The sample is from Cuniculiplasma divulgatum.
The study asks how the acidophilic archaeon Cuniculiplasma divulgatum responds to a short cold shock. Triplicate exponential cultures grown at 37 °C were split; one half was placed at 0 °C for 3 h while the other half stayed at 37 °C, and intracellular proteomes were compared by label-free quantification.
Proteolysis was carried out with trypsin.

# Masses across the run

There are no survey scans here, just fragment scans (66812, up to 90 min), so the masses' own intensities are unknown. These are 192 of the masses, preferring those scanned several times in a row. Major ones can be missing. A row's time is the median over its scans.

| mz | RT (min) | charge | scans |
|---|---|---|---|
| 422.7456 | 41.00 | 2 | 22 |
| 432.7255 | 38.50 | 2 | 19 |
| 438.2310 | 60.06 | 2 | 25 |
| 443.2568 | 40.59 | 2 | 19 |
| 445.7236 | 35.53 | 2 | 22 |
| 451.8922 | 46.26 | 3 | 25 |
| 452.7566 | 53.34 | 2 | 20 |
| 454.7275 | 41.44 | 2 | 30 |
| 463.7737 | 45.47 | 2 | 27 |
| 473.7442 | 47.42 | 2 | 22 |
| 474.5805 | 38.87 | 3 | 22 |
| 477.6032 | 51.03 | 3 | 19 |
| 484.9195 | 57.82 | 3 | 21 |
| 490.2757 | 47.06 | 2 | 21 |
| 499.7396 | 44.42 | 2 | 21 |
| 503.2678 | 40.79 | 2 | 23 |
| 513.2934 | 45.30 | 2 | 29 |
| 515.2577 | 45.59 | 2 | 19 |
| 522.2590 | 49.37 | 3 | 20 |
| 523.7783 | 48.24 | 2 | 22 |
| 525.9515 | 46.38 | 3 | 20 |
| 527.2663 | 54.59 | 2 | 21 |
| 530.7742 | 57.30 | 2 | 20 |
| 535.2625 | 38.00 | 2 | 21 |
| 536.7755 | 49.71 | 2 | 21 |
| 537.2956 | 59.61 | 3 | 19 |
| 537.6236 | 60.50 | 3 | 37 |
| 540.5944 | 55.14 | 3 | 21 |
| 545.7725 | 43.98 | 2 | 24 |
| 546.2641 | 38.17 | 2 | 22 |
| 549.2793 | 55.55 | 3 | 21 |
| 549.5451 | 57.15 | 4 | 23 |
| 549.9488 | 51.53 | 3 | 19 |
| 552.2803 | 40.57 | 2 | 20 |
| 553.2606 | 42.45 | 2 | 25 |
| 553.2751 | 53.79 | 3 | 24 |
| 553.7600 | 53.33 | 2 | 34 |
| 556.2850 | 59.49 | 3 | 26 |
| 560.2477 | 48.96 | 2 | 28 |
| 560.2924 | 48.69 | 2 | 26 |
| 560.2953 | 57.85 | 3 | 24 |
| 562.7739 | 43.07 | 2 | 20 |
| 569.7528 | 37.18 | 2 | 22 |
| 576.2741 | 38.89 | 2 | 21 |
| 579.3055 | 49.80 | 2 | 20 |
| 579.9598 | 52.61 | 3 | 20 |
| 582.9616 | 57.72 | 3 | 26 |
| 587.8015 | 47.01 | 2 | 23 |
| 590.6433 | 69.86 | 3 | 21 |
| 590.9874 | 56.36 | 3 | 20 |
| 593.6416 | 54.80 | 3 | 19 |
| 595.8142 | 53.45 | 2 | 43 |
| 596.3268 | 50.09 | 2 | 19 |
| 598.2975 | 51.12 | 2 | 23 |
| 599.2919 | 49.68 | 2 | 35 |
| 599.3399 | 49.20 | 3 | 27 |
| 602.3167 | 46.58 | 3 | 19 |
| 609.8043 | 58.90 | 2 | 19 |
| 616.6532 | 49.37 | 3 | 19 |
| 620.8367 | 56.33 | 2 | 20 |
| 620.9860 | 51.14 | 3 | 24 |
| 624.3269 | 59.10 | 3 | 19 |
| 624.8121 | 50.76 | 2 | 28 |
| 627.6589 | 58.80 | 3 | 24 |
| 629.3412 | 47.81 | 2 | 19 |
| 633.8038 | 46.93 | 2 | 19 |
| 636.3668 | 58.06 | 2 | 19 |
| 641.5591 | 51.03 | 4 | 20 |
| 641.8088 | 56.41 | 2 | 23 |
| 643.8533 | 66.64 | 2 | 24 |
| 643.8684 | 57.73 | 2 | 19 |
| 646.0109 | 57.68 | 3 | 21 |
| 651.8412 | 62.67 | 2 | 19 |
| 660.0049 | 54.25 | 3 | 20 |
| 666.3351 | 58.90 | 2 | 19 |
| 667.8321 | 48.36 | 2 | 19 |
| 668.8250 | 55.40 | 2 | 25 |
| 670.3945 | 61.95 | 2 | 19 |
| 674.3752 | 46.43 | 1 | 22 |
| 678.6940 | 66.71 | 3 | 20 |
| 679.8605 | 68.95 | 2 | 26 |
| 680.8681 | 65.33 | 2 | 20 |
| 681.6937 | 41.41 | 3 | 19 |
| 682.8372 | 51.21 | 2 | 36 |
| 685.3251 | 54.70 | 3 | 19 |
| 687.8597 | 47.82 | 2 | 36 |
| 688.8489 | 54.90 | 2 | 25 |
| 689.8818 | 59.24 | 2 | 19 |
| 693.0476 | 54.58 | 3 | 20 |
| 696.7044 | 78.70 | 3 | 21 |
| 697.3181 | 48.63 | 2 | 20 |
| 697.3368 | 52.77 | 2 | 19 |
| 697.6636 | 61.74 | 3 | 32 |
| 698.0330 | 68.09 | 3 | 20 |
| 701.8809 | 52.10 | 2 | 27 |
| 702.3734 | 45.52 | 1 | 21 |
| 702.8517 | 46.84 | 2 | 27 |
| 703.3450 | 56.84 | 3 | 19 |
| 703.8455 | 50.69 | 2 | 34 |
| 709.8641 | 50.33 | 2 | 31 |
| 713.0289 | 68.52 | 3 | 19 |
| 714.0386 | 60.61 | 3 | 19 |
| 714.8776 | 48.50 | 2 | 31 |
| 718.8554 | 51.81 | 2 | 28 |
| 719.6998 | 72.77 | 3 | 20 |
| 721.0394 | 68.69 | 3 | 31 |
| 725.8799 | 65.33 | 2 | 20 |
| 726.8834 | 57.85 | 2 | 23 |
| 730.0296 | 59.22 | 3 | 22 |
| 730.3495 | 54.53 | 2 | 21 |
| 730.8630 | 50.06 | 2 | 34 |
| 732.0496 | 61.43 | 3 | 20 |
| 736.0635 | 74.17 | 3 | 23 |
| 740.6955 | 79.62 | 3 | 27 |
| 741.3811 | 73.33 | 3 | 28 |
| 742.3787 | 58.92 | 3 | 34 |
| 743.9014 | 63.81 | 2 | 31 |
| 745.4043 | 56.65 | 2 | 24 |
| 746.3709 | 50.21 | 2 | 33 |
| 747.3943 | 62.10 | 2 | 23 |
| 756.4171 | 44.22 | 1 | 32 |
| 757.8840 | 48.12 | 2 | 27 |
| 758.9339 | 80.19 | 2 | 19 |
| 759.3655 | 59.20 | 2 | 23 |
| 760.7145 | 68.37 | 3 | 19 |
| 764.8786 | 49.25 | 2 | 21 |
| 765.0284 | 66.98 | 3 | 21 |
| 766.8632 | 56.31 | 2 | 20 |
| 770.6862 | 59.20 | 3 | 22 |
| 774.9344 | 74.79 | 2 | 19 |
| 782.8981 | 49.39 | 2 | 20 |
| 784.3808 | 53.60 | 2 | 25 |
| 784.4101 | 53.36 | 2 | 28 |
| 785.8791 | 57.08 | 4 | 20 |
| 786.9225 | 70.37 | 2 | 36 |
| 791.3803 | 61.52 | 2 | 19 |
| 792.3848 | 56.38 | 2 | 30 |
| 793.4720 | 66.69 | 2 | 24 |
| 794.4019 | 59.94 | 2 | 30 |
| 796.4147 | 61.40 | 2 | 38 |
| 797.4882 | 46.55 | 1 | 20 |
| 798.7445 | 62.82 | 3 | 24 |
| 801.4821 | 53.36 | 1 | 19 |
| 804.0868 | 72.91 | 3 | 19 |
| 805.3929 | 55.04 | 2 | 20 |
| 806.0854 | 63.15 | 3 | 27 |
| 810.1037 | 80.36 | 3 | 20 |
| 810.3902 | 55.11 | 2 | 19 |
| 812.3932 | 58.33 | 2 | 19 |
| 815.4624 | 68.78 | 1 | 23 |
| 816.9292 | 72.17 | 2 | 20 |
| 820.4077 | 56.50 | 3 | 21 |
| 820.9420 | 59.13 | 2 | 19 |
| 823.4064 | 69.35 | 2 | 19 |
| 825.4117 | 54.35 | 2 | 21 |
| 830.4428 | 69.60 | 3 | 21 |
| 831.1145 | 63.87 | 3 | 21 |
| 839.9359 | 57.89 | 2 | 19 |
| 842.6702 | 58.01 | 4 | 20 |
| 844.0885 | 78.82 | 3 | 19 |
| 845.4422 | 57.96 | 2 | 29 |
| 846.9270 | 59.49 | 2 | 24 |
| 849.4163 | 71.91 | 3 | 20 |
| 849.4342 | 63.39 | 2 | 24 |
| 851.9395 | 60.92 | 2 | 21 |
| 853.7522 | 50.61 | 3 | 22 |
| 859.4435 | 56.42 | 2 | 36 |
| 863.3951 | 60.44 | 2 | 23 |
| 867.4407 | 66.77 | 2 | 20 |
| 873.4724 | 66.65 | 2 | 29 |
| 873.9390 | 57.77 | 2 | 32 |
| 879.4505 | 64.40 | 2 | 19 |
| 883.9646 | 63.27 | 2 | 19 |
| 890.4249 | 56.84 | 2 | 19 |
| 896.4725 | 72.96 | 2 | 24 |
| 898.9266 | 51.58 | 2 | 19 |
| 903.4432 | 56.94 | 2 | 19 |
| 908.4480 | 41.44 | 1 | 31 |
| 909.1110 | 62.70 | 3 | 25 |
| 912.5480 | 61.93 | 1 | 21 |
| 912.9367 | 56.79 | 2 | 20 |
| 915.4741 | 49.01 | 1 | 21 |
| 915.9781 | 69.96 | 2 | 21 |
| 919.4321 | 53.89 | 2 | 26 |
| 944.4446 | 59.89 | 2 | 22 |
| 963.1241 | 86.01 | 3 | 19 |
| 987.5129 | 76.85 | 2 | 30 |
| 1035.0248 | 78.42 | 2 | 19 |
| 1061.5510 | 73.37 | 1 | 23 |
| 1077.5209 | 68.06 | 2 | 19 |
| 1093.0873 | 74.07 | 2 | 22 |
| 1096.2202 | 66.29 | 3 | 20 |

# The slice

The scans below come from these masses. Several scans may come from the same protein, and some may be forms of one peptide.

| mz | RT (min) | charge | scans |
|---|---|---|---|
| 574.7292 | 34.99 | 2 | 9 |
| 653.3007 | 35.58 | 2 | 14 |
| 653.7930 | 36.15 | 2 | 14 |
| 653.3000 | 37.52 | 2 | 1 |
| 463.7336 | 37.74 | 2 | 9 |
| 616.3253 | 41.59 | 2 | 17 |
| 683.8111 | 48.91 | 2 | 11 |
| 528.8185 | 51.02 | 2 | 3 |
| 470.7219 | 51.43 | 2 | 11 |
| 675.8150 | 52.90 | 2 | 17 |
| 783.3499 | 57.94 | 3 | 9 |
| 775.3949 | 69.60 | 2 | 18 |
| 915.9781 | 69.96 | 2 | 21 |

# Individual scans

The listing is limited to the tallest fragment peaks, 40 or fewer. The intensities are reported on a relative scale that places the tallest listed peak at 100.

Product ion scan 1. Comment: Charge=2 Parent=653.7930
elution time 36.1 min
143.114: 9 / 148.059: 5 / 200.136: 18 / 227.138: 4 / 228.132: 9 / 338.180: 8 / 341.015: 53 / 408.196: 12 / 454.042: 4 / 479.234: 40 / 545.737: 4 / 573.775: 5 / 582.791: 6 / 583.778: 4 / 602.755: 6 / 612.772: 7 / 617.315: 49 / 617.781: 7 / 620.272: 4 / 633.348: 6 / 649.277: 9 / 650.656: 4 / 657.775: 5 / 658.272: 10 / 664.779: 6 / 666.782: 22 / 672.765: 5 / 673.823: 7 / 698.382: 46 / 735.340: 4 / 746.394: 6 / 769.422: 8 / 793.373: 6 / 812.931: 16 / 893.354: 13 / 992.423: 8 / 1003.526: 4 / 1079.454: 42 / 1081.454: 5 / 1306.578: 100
Best match: NLSVDETDNN[Deamidated]GK
Match confidence: possible
Also possible: NLSVDETDN[Deamidated]NGK - unlikely
Annotation under the best match: 228.132 [b2], 649.277 [y6], 893.354 [y8], 992.423 [y9], 1079.454 [y10], 1306.578 [precursor]

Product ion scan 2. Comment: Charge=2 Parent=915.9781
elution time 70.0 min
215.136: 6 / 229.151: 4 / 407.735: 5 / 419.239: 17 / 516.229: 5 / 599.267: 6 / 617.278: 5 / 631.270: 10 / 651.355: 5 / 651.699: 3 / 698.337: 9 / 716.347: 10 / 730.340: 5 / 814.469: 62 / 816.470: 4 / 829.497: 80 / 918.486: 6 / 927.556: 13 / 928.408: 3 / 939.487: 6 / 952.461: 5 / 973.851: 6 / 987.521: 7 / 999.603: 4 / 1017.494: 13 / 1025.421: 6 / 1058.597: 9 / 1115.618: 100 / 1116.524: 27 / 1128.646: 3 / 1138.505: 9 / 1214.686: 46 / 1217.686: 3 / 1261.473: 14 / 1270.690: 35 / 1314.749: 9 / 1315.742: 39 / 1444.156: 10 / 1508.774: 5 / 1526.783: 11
Best match: EASDLTVGMIPELSLAGK
Match confidence: probable
Annotation: 516.229 [b5], 599.267 [b6-H2O], 617.278 [b6], 698.337 [b7-H2O], 716.347 [b7], 814.469 [y8], 927.556 [y9], 1017.494 [b10], 1058.597 [y10], 1115.618 [y11], 1214.686 [y12], 1315.742 [y13]

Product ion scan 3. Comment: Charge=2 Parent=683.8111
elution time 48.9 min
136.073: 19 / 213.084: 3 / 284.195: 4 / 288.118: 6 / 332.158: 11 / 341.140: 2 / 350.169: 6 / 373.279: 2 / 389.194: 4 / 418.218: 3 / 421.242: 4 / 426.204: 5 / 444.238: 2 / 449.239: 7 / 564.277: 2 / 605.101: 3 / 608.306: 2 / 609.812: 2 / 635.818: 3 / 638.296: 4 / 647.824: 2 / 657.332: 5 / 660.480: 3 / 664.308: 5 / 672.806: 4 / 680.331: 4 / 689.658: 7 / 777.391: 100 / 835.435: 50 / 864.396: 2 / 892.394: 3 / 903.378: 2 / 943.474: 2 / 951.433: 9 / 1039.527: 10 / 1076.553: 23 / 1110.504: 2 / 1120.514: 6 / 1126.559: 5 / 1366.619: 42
Best match: M[Oxidation]VDIDDIESTGR
Match confidence: probable
Annotation: 389.194 [y7 2+], 892.394 [y8], 1120.514 [y10], 1366.619 [precursor]

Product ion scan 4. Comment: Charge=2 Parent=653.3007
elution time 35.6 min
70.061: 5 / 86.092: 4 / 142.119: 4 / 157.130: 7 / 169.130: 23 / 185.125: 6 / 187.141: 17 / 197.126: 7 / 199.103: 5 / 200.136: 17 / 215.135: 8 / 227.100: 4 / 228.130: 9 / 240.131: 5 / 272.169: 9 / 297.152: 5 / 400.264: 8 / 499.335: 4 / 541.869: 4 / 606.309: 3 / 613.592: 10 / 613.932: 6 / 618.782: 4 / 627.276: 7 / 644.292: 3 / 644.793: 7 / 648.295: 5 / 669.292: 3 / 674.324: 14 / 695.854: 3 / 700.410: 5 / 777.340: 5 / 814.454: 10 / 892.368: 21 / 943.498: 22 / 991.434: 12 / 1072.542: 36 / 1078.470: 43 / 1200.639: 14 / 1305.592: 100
Best match: NLSVDETDNNGK
Match confidence: probable
Annotation: 200.136 [a2], 297.152 [b3-H2O], 644.292 [precursor-H2O 2+], 644.793 [precursor-NH3 2+], 648.295 [y6], 777.340 [y7], 892.368 [y8], 991.434 [y9], 1078.470 [y10], 1305.592 [precursor]

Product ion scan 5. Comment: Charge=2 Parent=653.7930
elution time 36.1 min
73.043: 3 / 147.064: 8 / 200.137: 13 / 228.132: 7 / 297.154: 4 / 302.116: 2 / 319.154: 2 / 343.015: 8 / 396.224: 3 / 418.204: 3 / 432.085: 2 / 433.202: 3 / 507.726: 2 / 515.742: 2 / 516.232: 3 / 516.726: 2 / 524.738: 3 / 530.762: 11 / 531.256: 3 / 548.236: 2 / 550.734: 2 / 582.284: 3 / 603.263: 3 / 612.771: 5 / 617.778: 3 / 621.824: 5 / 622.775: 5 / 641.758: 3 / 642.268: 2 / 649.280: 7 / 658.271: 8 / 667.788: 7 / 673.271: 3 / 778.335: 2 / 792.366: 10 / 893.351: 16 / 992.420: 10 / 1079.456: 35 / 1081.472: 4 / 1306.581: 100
Compared with scan 4, the neutral mass is about 0.98 Da heavier. Moved by the same mass: scan 4's y6 to 649.280, y7 to 778.335, y8 to 893.351, y9 to 992.420, y10 to 1079.456.
Best match: NLSVDETDNN[Deamidated]GK
Match confidence: likely
Also possible: NLSVDETDN[Deamidated]NGK - unlikely
Annotation under the best match: 200.137 [a2], 228.132 [b2], 297.154 [b3-H2O], 396.224 [b4-H2O], 433.202 [y4], 548.236 [y5], 649.280 [y6], 778.335 [y7], 893.351 [y8], 992.420 [y9], 1079.456 [y10], 1306.581 [precursor]

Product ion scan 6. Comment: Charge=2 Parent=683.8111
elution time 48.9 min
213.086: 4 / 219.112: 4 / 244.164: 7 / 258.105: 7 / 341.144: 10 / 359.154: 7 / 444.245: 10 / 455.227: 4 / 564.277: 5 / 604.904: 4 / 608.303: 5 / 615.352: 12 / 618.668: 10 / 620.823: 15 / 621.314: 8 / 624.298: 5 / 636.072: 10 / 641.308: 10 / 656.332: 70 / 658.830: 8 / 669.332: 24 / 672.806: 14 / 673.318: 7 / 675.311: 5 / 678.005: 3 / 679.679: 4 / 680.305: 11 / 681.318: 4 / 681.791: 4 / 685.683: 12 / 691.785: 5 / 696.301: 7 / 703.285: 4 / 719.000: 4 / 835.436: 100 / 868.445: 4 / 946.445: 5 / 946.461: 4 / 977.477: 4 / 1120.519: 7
Best match: M[Oxidation]VDIDDIESTGR
Match confidence: possible
Annotation: 219.112 [a2], 675.311 [precursor-NH3 2+], 1120.519 [y10]

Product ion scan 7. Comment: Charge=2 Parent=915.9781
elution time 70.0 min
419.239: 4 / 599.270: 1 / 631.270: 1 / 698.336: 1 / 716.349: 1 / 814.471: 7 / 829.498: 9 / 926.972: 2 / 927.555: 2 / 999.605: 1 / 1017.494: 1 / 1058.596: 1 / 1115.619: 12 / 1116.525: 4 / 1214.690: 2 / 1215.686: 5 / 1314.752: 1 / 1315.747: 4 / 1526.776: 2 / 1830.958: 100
Same precursor as scan 2 and at about the same time. Recurring here: scan 2's b7, b10, y8, y9, y10, y11, y12 and y13.
Best match: EASDLTVGMIPELSLAGK
Match confidence: probable
Annotation: 599.270 [b6-H2O], 698.336 [b7-H2O], 716.349 [b7], 814.471 [y8], 927.555 [y9], 1017.494 [b10], 1058.596 [y10], 1115.619 [y11], 1214.690 [y12], 1315.747 [y13], 1830.958 [precursor]

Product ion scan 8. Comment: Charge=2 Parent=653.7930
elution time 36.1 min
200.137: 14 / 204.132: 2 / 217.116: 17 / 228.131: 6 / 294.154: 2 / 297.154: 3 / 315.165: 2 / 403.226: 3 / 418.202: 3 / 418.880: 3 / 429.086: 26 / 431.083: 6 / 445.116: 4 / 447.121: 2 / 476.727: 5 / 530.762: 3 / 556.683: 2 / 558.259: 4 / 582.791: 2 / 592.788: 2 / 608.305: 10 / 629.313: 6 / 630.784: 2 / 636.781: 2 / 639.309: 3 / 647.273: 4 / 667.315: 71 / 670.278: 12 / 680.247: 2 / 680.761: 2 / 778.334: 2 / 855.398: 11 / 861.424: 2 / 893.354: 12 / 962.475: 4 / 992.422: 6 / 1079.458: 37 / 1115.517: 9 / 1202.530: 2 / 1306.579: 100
Relative to scan 4, the neutral mass is about 0.98 Da heavier. Shifted by that mass: scan 4's y7 to 778.334, y8 to 893.354, y9 to 992.422, y10 to 1079.458.
Best match: NLSVDETDNN[Deamidated]GK
Match confidence: possible
Also possible: NLSVDETDN[Deamidated]NGK - unlikely
Annotation under the best match: 200.137 [a2], 204.132 [y2], 228.131 [b2], 297.154 [b3-H2O], 315.165 [b3], 778.334 [y7], 893.354 [y8], 992.422 [y9], 1079.458 [y10], 1306.579 [precursor]

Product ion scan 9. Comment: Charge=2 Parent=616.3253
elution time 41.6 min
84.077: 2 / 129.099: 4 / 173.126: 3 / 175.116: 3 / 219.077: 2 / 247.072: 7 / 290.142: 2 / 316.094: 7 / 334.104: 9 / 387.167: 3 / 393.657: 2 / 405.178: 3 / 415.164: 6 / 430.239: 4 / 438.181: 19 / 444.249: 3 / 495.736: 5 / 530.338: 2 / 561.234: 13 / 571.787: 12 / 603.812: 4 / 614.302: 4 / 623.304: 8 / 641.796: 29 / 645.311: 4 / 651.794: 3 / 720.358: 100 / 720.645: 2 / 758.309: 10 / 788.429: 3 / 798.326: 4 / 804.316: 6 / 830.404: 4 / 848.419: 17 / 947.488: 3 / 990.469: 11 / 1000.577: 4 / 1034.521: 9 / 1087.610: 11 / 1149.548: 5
Best match: KLPENNFVDR
Match confidence: probable
Annotation: 175.116 [y1], 290.142 [y2], 495.736 [y8 2+], 990.469 [y8]

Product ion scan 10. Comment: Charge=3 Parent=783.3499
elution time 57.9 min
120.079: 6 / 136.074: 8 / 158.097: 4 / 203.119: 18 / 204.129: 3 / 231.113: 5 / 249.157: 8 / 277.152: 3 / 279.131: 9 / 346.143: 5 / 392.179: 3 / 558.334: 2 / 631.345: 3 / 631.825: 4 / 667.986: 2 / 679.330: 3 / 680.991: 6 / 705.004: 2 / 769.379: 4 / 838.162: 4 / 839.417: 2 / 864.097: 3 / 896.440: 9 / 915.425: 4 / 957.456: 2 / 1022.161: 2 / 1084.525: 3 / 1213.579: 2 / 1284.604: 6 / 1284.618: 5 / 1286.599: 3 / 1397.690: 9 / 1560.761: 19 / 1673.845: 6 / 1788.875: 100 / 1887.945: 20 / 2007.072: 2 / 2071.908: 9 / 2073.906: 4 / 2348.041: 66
Best match: YIYNFELEKEDSNYYDSR
Match confidence: possible
Annotation: 120.079 [immonium F], 136.074 [immonium Y], 249.157 [a2], 277.152 [b2], 2071.908 [y16], 2348.041 [precursor]

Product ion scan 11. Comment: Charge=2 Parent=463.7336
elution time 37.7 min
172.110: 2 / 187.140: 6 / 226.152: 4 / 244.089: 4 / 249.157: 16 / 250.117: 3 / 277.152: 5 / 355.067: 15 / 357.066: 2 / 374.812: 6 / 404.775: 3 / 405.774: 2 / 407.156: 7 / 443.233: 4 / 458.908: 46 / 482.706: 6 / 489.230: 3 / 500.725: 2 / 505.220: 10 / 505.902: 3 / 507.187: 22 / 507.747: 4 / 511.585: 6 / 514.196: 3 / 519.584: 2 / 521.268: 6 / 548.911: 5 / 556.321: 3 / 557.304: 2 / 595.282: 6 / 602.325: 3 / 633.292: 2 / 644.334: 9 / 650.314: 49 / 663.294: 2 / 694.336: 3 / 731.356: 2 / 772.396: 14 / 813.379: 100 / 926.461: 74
Best match: IYENYPK
Match confidence: probable
Annotation: 249.157 [a2], 277.152 [b2], 407.156 [int(YEN)], 521.268 [y4], 633.292 [y5-NH3], 650.314 [y5], 813.379 [y6], 926.461 [precursor]

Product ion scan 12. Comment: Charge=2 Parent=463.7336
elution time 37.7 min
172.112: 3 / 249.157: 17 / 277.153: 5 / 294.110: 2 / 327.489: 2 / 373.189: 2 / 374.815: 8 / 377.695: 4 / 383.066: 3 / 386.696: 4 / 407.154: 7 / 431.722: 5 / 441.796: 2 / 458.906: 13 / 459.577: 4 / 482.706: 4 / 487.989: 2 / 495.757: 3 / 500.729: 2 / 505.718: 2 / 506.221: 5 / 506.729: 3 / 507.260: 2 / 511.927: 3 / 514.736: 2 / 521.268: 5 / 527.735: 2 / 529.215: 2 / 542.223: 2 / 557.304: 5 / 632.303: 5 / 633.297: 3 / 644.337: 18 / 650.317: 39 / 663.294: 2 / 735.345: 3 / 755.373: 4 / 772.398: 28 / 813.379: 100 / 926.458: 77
Same precursor as scan 11 and at about the same time. The peaks in common include scan 11's b2, y4, y5 and y6.
Best match: IYENYPK
Match confidence: probable
Annotation: 249.157 [a2], 277.153 [b2], 407.154 [int(YEN)], 521.268 [y4], 632.303 [y5-H2O], 633.297 [y5-NH3], 650.317 [y5], 813.379 [y6], 926.458 [precursor]

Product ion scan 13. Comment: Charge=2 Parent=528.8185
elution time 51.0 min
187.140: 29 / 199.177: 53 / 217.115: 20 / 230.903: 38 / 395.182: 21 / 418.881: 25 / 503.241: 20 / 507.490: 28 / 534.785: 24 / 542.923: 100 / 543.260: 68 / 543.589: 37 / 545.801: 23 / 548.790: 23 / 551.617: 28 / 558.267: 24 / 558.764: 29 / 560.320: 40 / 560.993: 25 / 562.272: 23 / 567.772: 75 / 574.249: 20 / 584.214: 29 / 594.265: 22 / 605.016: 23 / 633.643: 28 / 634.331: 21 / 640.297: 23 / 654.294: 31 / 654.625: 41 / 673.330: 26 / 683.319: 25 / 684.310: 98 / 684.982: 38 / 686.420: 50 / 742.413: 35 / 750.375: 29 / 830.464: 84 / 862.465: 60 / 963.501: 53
Best match: IIGSIDTLPK
Match confidence: possible
Annotation: 199.177 [a2], 686.420 [y6], 830.464 [y8]

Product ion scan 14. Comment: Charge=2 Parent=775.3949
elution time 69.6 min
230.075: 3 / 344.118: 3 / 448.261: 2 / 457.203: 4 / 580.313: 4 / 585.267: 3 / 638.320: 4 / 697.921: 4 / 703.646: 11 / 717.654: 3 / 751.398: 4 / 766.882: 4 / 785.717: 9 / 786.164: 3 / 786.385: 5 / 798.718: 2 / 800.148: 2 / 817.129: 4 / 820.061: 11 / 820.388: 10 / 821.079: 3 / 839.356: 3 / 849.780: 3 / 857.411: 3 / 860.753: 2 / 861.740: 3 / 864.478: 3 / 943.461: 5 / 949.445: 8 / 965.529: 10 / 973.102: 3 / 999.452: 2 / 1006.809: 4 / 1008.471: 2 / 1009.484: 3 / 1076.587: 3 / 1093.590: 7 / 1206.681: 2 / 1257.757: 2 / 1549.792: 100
Best match: NDNLQTLIDNYVK
Match confidence: confident
Annotation: 230.075 [b2], 344.118 [b3], 457.203 [b4], 585.267 [b5], 638.320 [y5], 751.398 [y6], 766.882 [precursor-NH3 2+], 864.478 [y7], 965.529 [y8], 1009.484 [b9-H2O], 1093.590 [y9], 1206.681 [y10], 1549.792 [precursor]

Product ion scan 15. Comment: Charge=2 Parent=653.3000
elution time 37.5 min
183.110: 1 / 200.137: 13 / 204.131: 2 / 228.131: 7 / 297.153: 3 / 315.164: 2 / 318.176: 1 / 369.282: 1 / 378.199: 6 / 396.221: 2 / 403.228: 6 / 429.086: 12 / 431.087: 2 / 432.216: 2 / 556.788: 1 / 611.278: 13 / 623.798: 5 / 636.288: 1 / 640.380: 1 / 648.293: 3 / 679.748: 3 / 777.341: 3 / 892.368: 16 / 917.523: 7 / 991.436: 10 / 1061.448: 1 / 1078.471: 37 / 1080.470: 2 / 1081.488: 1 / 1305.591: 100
Same precursor as scan 4, but 2 min later. Shared peaks include that scan's y6, y7, y8, y9 and y10.
Best match: NLSVDETDNNGK
Match confidence: confident
Annotation: 200.137 [a2], 204.131 [y2], 228.131 [b2], 297.153 [b3-H2O], 315.164 [b3], 318.176 [y3], 396.221 [b4-H2O], 432.216 [y4], 648.293 [y6], 777.341 [y7], 892.368 [y8], 991.436 [y9], 1061.448 [y10-NH3], 1078.471 [y10], 1305.591 [precursor]

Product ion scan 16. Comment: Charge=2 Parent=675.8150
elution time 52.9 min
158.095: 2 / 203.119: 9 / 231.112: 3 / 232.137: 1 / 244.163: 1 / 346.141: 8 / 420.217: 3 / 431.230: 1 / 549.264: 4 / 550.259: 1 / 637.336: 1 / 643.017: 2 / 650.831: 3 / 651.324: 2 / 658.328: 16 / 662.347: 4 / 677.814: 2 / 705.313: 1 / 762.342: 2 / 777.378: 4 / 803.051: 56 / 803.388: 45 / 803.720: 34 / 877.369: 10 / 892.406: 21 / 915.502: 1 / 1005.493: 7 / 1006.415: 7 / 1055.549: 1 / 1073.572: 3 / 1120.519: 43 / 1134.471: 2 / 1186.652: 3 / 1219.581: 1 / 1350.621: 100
Best match: MVDIDDIESTGR
Match confidence: confident
Annotation: 158.095 [y1-NH3], 203.119 [a2], 231.112 [b2], 232.137 [y2], 346.141 [b3], 420.217 [y4], 549.264 [y5], 662.347 [y6], 777.378 [y7], 892.406 [y8], 1005.493 [y9], 1120.519 [y10], 1219.581 [y11], 1350.621 [precursor]

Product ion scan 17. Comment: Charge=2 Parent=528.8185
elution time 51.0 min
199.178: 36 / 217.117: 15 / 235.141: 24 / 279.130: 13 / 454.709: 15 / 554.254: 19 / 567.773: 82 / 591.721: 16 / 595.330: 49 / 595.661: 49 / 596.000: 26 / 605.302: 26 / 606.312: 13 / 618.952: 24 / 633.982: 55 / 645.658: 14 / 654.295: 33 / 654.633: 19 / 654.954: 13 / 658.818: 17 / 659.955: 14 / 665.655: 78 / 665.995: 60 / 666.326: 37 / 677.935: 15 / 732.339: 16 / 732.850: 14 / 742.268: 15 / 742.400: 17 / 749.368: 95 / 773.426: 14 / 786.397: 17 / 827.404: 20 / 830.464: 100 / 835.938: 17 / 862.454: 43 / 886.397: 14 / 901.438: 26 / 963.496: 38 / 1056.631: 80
Best match: IIGSIDTLPK
Match confidence: possible
Annotation: 199.178 [a2], 773.426 [y7], 830.464 [y8], 1056.631 [precursor]

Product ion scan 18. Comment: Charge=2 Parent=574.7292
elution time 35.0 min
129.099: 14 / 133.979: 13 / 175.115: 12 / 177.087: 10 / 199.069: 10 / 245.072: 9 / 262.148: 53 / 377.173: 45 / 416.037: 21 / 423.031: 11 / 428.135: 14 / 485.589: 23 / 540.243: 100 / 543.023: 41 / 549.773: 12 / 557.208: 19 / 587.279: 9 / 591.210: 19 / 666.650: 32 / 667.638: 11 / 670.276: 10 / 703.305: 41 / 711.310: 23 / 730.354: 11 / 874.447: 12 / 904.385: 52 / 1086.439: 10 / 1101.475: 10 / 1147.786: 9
Best match: EDSNYYDSR
Match confidence: confident
Annotation: 262.148 [y2], 377.173 [y3], 428.135 [b4-H2O], 540.243 [y4], 591.210 [b5-H2O], 703.305 [y5], 904.385 [y7]

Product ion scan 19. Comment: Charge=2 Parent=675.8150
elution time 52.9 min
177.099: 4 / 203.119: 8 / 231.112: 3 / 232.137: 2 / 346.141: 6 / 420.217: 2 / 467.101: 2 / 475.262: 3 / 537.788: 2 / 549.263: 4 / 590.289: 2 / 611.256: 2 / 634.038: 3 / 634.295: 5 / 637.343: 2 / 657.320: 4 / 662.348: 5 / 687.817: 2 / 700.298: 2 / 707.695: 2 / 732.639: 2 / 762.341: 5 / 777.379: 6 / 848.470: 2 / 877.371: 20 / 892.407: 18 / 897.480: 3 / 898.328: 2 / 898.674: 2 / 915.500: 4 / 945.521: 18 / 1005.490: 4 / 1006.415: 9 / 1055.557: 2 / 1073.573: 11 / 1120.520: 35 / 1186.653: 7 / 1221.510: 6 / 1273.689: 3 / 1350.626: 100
The same precursor as scan 16 and at about the same time. Shared peaks include scan 16's y2, y4, y5, y6, y7, y8, y9 and y10.
Best match: MVDIDDIESTGR
Match confidence: confident
Annotation: 203.119 [a2], 231.112 [b2], 232.137 [y2], 346.141 [b3], 420.217 [y4], 549.263 [y5], 662.348 [y6], 777.379 [y7], 892.407 [y8], 1005.490 [y9], 1120.520 [y10], 1350.626 [precursor]

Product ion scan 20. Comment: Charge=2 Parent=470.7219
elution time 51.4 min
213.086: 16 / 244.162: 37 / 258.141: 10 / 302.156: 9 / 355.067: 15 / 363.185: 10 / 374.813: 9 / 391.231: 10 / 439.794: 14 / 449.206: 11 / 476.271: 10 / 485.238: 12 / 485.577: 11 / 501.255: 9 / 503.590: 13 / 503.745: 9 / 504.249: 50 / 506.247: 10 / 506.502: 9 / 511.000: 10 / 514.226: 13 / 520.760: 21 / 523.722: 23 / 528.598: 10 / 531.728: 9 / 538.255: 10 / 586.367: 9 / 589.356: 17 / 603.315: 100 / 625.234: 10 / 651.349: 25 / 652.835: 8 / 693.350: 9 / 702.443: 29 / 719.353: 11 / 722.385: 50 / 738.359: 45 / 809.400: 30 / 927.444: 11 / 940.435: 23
Best match: MAGMEVFR
Match confidence: probable
Annotation: 738.359 [y6], 809.400 [y7], 940.435 [precursor]

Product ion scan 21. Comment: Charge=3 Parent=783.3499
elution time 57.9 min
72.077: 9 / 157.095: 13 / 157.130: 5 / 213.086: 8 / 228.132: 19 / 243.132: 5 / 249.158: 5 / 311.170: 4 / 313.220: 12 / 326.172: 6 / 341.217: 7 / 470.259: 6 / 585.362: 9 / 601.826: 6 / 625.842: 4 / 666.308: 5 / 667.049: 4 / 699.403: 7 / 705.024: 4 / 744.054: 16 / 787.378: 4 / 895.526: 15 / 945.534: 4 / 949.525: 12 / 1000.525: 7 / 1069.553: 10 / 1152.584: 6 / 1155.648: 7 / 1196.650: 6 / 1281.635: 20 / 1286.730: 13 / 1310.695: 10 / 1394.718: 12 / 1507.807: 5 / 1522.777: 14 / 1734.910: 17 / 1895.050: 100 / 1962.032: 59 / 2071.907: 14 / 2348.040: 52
Best match: YIYNFELEKEDSNYYDSR
Match confidence: possible
Annotation: 249.158 [a2], 2071.907 [y16], 2348.040 [precursor]

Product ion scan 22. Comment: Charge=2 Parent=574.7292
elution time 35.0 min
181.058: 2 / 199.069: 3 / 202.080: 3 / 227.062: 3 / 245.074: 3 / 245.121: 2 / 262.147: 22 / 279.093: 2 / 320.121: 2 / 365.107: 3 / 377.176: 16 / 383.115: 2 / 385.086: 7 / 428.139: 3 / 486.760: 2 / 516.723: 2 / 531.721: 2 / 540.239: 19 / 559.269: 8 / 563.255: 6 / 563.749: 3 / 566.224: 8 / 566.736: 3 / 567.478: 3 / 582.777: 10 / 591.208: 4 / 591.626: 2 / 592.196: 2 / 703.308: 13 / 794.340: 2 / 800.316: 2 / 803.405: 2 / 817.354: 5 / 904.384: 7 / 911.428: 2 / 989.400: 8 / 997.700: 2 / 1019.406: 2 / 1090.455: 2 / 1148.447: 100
Same precursor as scan 18 and at about the same time. Recurring here: scan 18's y2, y3, y4, y5 and y7.
Best match: EDSNYYDSR
Match confidence: confident
Annotation: 227.062 [b2-H2O], 245.074 [b2], 245.121 [y2-NH3], 262.147 [y2], 377.176 [y3], 428.139 [b4-H2O], 540.239 [y4], 566.224 [precursor-NH3 2+], 591.208 [b5-H2O], 592.196 [b5-NH3], 703.308 [y5], 800.316 [y6-NH3], 817.354 [y6], 904.384 [y7], 1019.406 [y8], 1148.447 [precursor]

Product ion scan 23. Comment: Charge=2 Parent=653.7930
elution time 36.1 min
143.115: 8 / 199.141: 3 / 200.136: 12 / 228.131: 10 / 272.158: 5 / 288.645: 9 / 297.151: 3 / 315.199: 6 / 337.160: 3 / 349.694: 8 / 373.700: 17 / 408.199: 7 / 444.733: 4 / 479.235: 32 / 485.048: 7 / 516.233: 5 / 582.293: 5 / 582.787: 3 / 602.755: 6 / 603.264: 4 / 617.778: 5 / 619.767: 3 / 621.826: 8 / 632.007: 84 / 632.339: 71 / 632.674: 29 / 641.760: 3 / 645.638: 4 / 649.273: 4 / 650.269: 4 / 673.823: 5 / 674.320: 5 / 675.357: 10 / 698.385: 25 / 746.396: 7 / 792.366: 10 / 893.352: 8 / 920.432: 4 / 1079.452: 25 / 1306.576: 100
Best match: no confident match

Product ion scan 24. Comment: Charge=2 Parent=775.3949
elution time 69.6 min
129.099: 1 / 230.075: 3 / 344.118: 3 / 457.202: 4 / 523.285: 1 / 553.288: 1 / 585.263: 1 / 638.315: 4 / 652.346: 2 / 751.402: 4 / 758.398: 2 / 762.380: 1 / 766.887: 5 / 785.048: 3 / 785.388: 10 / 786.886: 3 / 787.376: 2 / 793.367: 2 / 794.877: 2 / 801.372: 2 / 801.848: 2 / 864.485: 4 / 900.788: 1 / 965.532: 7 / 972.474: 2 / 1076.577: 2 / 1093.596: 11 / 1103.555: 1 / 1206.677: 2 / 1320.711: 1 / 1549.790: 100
The same precursor as scan 14 and at about the same time. Recurring here: that scan's b4, b5, y5, y6, y7, y8, y9 and y10.
Best match: NDNLQTLIDNYVK
Match confidence: confident
Annotation: 230.075 [b2], 344.118 [b3], 457.202 [b4], 523.285 [y4], 585.263 [b5], 638.315 [y5], 652.346 [y11-NH3 2+], 751.402 [y6], 766.887 [precursor-NH3 2+], 864.485 [y7], 965.532 [y8], 1076.577 [y9-NH3], 1093.596 [y9], 1206.677 [y10], 1320.711 [y11], 1549.790 [precursor]

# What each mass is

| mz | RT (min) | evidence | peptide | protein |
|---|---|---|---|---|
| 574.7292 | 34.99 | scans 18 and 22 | EDSNYYDSR | Digeranylgeranylglycerophospholipid reductase (A0A1N5SRG0) |
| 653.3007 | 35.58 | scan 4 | NLSVDETDNNGK | Digeranylgeranylglycerophospholipid reductase (A0A1N5SRG0) |
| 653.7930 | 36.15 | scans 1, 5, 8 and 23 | NLSVDETDNN[Deamidated]GK (site uncertain) | Digeranylgeranylglycerophospholipid reductase (A0A1N5SRG0) |
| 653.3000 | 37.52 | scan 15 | NLSVDETDNNGK | Digeranylgeranylglycerophospholipid reductase (A0A1N5SRG0) |
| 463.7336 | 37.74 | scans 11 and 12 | IYENYPK | Digeranylgeranylglycerophospholipid reductase (A0A1N5SRG0) |
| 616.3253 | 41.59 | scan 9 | KLPENNFVDR | Digeranylgeranylglycerophospholipid reductase (A0A1N5SRG0) |
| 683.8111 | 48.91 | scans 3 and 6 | M[Oxidation]VDIDDIESTGR | Digeranylgeranylglycerophospholipid reductase (A0A1N5SRG0) |
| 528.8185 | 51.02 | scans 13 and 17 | IIGSIDTLPK (uncertain) | uppS, if the peptide is right |
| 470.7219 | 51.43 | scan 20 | MAGMEVFR | Digeranylgeranylglycerophospholipid reductase (A0A1N5SRG0) |
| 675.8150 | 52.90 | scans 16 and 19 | MVDIDDIESTGR | Digeranylgeranylglycerophospholipid reductase (A0A1N5SRG0) |
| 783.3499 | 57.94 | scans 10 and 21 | YIYNFELEKEDSNYYDSR (uncertain) | Digeranylgeranylglycerophospholipid reductase (A0A1N5SRG0), if the peptide is right |
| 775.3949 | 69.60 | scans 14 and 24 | NDNLQTLIDNYVK | Digeranylgeranylglycerophospholipid reductase (A0A1N5SRG0) |
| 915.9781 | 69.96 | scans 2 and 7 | EASDLTVGMIPELSLAGK | Digeranylgeranylglycerophospholipid reductase (A0A1N5SRG0) |

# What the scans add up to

- Scans 2, 3, 4, 5, 7, 9, 11, 12, 14, 15, 16, 18, 19, 20, 22 and 24: 8 peptides of Digeranylgeranylglycerophospholipid reductase (CSP5_0326, A0A1N5SRG0). These scans cover residues 174-195, 205-213, 260-272, 279-290, 370-377, 400-417 and 447-453 of its 481 residues. Scans 1, 6, 8, 10 and 21 may belong here too.